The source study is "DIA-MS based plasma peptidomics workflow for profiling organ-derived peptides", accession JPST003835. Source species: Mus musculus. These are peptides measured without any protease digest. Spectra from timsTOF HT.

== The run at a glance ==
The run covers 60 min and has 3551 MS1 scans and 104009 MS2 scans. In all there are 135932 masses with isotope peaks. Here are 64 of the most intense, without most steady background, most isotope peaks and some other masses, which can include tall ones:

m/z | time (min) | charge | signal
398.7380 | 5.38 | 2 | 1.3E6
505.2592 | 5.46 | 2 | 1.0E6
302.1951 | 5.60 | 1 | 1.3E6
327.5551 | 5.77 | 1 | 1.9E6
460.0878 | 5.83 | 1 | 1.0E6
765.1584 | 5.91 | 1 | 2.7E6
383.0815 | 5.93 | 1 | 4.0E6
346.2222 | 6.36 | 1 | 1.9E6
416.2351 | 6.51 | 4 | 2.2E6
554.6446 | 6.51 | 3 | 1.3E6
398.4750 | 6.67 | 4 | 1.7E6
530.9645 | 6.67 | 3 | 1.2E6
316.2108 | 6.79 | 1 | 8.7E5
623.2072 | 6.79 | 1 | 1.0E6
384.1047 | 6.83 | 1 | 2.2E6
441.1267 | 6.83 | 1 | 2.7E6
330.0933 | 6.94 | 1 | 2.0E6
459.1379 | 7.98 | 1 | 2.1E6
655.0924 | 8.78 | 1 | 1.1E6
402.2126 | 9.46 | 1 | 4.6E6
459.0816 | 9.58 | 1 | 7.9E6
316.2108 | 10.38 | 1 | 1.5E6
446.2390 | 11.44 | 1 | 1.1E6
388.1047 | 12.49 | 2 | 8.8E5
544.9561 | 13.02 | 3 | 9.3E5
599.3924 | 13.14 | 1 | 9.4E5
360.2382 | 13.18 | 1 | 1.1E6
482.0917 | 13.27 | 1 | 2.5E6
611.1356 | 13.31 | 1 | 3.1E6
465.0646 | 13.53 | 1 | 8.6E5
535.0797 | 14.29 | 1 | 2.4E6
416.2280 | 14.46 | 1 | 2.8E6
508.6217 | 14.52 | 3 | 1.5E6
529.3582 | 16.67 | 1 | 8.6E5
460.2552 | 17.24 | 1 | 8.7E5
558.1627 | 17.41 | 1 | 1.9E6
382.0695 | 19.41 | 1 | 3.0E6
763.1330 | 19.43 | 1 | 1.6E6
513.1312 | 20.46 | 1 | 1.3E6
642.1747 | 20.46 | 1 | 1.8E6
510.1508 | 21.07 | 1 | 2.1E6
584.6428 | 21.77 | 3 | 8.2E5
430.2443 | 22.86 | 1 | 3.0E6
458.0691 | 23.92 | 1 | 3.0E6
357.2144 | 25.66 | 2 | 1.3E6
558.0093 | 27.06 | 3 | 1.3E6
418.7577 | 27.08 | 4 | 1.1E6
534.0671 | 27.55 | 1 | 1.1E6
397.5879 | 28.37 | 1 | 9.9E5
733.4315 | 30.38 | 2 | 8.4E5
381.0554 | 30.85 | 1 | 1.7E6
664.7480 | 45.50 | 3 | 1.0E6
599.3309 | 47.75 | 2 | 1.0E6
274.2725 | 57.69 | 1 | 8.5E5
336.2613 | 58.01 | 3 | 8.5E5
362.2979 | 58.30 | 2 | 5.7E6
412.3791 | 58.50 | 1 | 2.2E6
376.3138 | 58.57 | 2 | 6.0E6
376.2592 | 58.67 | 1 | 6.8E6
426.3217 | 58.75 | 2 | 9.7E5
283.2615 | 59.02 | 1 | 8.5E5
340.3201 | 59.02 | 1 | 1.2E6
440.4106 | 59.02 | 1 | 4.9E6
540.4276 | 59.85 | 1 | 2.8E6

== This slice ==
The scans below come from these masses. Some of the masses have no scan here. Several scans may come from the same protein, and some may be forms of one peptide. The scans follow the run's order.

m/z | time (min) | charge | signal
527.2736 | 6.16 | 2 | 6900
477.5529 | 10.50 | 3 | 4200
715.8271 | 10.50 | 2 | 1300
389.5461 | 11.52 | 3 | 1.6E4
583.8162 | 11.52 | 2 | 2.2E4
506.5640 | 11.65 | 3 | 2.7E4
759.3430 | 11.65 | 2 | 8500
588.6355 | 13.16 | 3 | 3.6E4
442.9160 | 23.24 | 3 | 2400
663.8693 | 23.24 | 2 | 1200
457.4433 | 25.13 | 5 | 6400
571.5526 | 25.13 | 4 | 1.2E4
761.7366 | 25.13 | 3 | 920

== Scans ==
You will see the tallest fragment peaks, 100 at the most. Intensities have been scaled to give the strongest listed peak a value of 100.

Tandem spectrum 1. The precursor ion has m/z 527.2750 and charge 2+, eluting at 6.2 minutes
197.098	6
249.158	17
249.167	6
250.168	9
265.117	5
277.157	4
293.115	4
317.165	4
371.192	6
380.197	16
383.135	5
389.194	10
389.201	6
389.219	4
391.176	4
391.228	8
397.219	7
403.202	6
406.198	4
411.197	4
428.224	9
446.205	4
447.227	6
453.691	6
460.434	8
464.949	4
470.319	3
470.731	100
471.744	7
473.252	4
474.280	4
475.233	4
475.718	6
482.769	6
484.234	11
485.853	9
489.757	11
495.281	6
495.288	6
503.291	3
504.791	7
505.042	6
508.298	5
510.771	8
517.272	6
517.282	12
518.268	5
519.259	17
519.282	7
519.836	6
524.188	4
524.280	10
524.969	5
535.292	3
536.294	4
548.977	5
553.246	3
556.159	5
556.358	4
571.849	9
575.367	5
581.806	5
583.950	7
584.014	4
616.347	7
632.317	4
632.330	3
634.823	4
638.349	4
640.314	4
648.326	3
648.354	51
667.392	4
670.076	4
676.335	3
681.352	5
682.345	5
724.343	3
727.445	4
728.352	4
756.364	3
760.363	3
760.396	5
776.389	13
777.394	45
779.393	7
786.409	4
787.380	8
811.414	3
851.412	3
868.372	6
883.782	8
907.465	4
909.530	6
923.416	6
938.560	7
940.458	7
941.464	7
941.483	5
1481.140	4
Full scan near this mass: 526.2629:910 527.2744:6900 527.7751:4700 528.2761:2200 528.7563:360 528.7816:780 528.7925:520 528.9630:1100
Suggested sequence: LYEKMKGGQ - 99%
Protein: Neuroendocrine protein 7B2 (Scg5, P12961)
Matched peaks:
mz,ion
470.731,y8^2+
648.354,y6
777.394,y7
249.158,a2
380.197,y7-H2O^2+
517.282,int. EKMK
941.464,y8 13C
397.219,b6^2+
940.458,y8
389.201,y7^2+
517.272,b4-NH3
518.268,p-H2O^2+
277.157,b2
406.198,b3
317.165,int. MKG
389.219,y4
907.465,b8
760.363,y7-NH3

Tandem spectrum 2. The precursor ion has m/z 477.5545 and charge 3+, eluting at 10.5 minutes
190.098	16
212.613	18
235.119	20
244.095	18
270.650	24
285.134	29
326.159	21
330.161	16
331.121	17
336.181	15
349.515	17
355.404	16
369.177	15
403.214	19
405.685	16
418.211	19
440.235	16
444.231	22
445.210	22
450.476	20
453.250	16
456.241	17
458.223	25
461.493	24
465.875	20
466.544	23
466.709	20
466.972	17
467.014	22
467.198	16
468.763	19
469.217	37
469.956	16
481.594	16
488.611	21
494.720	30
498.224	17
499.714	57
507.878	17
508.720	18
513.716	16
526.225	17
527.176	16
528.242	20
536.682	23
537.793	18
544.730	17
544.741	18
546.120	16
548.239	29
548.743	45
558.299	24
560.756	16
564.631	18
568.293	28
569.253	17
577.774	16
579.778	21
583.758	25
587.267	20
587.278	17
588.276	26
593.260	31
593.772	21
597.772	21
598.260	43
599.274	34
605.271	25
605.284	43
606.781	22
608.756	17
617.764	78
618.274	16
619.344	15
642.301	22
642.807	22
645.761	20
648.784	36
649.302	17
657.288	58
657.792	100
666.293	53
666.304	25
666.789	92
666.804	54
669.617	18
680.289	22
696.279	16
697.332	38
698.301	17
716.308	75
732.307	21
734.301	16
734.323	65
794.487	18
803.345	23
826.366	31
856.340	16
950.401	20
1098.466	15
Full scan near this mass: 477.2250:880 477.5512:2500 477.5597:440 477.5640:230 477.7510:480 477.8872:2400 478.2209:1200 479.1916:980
Suggested sequence: VPHFSEEEKEAE - 99%
Protein: Neuroendocrine protein 7B2 (Scg5, P12961)
Matched peaks:
mz,ion
617.764,y10^2+
716.308,y6-H2O
734.323,y6
657.288,y11-H2O^2+
666.293,y11^2+
598.260,b10-NH3^2+
605.284,y5
697.332,b6
826.366,b7
568.293,b5
458.223,y4-H2O
642.807,b11^2+ 13C
606.781,b10^2+
642.301,b11^2+
597.772,b10-H2O^2+
587.267,y5-H2O
950.401,y8
608.756,y10-H2O^2+

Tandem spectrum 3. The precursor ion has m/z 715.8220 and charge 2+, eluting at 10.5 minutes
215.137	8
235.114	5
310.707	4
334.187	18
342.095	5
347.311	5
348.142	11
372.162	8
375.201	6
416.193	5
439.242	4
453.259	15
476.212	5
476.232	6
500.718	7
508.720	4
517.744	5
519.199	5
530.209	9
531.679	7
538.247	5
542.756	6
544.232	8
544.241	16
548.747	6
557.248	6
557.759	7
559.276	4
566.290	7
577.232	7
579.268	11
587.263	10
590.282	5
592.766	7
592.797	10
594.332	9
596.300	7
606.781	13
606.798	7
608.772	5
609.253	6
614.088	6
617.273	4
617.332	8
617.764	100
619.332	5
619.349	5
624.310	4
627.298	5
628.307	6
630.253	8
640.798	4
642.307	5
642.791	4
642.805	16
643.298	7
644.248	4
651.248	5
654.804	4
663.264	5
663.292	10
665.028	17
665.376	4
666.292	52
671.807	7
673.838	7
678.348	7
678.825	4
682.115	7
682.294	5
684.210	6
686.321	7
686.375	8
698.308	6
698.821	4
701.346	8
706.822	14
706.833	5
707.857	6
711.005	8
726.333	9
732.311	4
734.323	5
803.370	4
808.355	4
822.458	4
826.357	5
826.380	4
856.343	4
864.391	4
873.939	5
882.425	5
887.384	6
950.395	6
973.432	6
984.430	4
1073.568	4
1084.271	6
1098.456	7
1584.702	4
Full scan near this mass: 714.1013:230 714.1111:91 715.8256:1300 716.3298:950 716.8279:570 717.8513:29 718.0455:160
The same neutral mass as scan 2, in a different charge state and at about the same time. Recurring here: scan 2's b7, b10^2+, b11^2+, y6, y8, y10^2+ and y11^2+.
Suggested sequence: VPHFSEEEKEAE - 99%
Protein: Neuroendocrine protein 7B2 (Scg5, P12961)
Matched peaks:
mz,ion
617.764,y10^2+
666.292,y11^2+
334.187,b3
706.822,p-H2O^2+
606.781,b10^2+
348.142,y3
587.263,y5-H2O
609.253,y10-NH3^2+
950.395,y8
476.232,y4
642.307,b11^2+
734.323,y6
808.355,b7-H2O
826.380,b7

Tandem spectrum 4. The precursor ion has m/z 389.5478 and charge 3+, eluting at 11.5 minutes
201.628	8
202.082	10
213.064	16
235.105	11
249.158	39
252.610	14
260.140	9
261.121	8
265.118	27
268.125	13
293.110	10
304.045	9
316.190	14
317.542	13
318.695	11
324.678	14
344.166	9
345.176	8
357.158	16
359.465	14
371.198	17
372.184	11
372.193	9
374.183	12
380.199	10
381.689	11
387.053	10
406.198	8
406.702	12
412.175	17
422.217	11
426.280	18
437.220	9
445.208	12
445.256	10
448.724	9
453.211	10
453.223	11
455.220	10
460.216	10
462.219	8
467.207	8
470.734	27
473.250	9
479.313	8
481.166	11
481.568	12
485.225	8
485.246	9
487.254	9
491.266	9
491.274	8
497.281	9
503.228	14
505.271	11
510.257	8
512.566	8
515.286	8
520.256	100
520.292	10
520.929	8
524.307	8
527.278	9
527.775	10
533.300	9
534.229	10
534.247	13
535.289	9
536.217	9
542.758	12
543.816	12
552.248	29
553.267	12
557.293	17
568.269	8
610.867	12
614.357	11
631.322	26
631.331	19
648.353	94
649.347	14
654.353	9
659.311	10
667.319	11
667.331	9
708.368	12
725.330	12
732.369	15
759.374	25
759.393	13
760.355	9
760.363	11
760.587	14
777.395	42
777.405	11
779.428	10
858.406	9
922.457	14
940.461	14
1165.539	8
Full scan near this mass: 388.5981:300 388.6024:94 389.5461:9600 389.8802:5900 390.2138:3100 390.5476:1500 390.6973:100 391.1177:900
Compared with scan 1, the neutral mass is about 113.09 Da heavier. Recurring here: scan 1's y6, y7, y8 and y8^2+.
Suggested sequence: LLYEKMKGGQ - 99%
Protein: Neuroendocrine protein 7B2 (Scg5, P12961)
Matched peaks:
mz,ion
520.256,y5
648.353,y6
777.395,y7
552.248,int. YEKM
470.734,y8^2+
631.322,y6-NH3
324.678,y6^2+
503.228,y5-NH3
940.461,y8
922.457,y8-H2O
759.393,y7-H2O
760.363,y7-NH3
380.199,y7-H2O^2+
527.775,y9^2+ 13C
527.278,y9^2+
372.193,y4-NH3
462.219,y8-NH3^2+
261.121,y3
406.198,int. LYE

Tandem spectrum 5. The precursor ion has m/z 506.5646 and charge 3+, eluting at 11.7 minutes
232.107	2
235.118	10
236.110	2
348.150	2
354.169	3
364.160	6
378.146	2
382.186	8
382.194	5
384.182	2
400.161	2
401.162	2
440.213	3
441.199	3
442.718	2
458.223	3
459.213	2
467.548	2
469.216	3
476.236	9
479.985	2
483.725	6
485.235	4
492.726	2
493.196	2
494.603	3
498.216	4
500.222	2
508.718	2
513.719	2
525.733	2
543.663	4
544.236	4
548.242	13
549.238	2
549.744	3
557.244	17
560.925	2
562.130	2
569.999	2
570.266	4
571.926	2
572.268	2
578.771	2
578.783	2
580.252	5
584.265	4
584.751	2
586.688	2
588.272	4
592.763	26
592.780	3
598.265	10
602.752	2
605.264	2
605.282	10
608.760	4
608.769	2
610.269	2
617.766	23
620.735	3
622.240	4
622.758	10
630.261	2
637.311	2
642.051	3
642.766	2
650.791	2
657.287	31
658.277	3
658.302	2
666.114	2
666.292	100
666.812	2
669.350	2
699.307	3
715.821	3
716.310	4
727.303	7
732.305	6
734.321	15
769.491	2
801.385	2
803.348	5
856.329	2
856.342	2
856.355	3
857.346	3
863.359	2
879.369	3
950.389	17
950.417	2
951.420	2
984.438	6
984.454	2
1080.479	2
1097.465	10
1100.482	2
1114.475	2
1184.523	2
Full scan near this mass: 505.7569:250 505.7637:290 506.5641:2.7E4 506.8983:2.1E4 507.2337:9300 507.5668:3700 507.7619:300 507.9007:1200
Compared with scan 2, this peptide measures about 87.03 Da heavier. Recurring here: scan 2's y5, y6, y8, y10^2+ and y11^2+.
Suggested sequence: SVPHFSEEEKEAE - 99%
Protein: Neuroendocrine protein 7B2 (Scg5, P12961)
Matched peaks:
mz,ion
666.292,y11^2+
657.287,y11-H2O^2+
617.766,y10^2+
950.389,y8
734.321,y6
1097.465,y9
605.282,y5
598.265,int. PHFSE
235.118,int. PH
476.236,y4
382.186,int. PHF
727.303,int. PHFSEE
716.310,y6-H2O
608.760,y10-H2O^2+
458.223,y4-H2O
715.821,y12^2+
549.744,y9^2+ 13C
637.311,b6-H2O
863.359,y7
549.238,y9^2+
493.196,int. FSEE
459.213,y4-NH3

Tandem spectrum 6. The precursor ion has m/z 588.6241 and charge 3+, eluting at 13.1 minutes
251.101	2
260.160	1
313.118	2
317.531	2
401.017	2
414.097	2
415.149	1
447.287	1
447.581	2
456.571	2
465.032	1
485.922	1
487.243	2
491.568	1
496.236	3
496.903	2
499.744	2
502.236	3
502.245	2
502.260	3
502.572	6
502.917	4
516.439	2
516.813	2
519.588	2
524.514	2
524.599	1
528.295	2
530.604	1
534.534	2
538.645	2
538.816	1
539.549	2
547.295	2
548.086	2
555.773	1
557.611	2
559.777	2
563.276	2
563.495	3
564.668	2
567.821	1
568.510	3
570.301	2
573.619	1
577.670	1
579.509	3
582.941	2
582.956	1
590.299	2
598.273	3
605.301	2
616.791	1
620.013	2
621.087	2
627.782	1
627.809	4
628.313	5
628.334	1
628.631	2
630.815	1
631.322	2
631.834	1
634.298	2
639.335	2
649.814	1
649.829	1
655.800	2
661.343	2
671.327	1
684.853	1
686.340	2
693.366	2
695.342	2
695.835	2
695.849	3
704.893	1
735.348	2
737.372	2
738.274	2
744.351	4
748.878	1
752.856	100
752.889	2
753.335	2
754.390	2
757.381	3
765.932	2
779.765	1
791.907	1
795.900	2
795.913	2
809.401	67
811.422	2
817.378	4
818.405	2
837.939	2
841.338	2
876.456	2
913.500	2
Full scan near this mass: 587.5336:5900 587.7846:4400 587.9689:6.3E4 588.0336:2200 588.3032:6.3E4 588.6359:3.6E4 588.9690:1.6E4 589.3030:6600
Suggested sequence: YSPRTPDRVSETDIQ - 99%
Protein: Neuroendocrine protein 7B2 (Scg5, P12961)
Matched peaks:
mz,ion
752.856,b13^2+
809.401,b14^2+
817.378,b7
744.351,b13-NH3^2+
757.381,y13^2+
695.849,b12^2+ 13C
695.342,b12^2+
582.941,p-NH3^3+
605.301,b5
251.101,b2
487.243,b8^2+
686.340,b12-H2O^2+
631.322,y11^2+ 13C
791.907,y14-H2O^2+
260.160,y2
630.815,y11^2+
748.878,y13-NH3^2+

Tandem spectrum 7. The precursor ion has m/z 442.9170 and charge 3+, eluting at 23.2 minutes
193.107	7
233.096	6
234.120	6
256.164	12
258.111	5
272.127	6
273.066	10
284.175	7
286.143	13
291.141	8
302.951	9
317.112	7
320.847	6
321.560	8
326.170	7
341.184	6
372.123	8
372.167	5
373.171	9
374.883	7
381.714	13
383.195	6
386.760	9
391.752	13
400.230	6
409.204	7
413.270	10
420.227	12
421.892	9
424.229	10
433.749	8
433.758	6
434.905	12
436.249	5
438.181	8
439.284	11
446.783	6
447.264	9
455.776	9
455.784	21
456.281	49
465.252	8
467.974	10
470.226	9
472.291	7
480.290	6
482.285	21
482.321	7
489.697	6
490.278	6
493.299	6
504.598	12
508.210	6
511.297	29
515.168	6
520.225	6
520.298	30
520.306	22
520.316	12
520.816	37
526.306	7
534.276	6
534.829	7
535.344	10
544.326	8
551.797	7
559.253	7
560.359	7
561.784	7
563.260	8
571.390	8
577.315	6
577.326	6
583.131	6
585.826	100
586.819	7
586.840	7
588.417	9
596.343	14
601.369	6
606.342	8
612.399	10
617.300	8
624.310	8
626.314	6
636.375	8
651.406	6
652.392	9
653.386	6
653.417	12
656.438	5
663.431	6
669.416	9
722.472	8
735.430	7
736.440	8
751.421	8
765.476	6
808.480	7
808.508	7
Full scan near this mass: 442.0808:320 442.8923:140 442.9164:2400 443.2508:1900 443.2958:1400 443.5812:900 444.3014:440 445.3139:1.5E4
Suggested sequence: GVMEQLGIARPR - 99%
Protein: Neuroendocrine protein 7B2 (Scg5, P12961)
Matched peaks:
mz,ion
585.826,y10^2+
511.297,y9-H2O^2+
520.306,y9^2+
455.784,y8^2+
482.285,y4-NH3
391.752,y7^2+
612.399,y5
669.416,y6
652.392,y6-NH3
577.315,y10-NH3^2+
765.476,y7-NH3

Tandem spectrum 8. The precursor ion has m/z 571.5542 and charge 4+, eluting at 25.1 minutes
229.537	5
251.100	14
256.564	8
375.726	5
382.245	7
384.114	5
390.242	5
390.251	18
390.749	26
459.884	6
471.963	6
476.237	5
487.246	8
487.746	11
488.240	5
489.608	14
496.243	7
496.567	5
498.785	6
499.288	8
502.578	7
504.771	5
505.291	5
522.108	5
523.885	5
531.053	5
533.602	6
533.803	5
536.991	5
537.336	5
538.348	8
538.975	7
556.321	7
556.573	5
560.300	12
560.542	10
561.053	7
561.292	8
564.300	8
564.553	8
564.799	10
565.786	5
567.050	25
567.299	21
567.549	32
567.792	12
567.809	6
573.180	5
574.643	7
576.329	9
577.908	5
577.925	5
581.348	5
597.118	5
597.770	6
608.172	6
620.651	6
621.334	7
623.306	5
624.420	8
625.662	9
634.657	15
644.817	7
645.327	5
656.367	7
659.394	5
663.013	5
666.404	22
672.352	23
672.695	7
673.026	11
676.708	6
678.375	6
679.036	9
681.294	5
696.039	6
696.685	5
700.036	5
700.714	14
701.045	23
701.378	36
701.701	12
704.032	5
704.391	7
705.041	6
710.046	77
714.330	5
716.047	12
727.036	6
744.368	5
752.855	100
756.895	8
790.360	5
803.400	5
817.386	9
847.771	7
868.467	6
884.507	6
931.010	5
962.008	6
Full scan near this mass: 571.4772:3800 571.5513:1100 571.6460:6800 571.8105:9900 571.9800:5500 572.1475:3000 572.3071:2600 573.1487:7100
Compared with scan 6, this peptide measures about 519.34 Da heavier. The peaks in common include that scan's b2, b7, b8^2+ and b13^2+.
Suggested sequence: YSPRTPDRVSETDIQRLLH - 99%
Protein: Neuroendocrine protein 7B2 (Scg5, P12961)
Matched peaks:
mz,ion
752.855,b13^2+
710.046,b18^3+
567.549,p-NH3^4+ 13C
567.050,p-H2O^4+
672.352,b17^3+
666.404,y5
567.299,p-NH3^4+
390.251,y6^2+
634.657,b16^3+
489.608,y12^3+
251.100,b2
560.300,y14^3+
817.386,b7
487.246,b8^2+
538.348,y4
644.817,b11^2+
382.245,y3
678.375,y17^3+

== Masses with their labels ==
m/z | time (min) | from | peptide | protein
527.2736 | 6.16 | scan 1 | LYEKMKGGQ | Scg5
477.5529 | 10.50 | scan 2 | VPHFSEEEKEAE | Scg5
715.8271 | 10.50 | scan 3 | VPHFSEEEKEAE | Scg5
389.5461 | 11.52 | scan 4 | LLYEKMKGGQ | Scg5
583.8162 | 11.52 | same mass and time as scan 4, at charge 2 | LLYEKMKGGQ | Scg5
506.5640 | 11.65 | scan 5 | SVPHFSEEEKEAE | Scg5
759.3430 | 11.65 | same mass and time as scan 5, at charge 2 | SVPHFSEEEKEAE | Scg5
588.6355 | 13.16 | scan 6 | YSPRTPDRVSETDIQ | Scg5
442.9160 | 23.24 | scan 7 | GVMEQLGIARPR | Scg5
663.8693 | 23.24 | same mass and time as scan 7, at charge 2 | GVMEQLGIARPR | Scg5
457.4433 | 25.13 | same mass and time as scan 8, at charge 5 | YSPRTPDRVSETDIQRLLH | Scg5
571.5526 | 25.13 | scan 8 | YSPRTPDRVSETDIQRLLH | Scg5
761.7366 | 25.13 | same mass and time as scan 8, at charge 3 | YSPRTPDRVSETDIQRLLH | Scg5

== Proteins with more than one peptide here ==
- Scans 1, 2, 3, 4, 5, 6, 7 and 8: 7 peptides of Neuroendocrine protein 7B2 (Scg5, P12961). These scans cover residues 27-57, 167-176 and 200-212 of its 212 residues.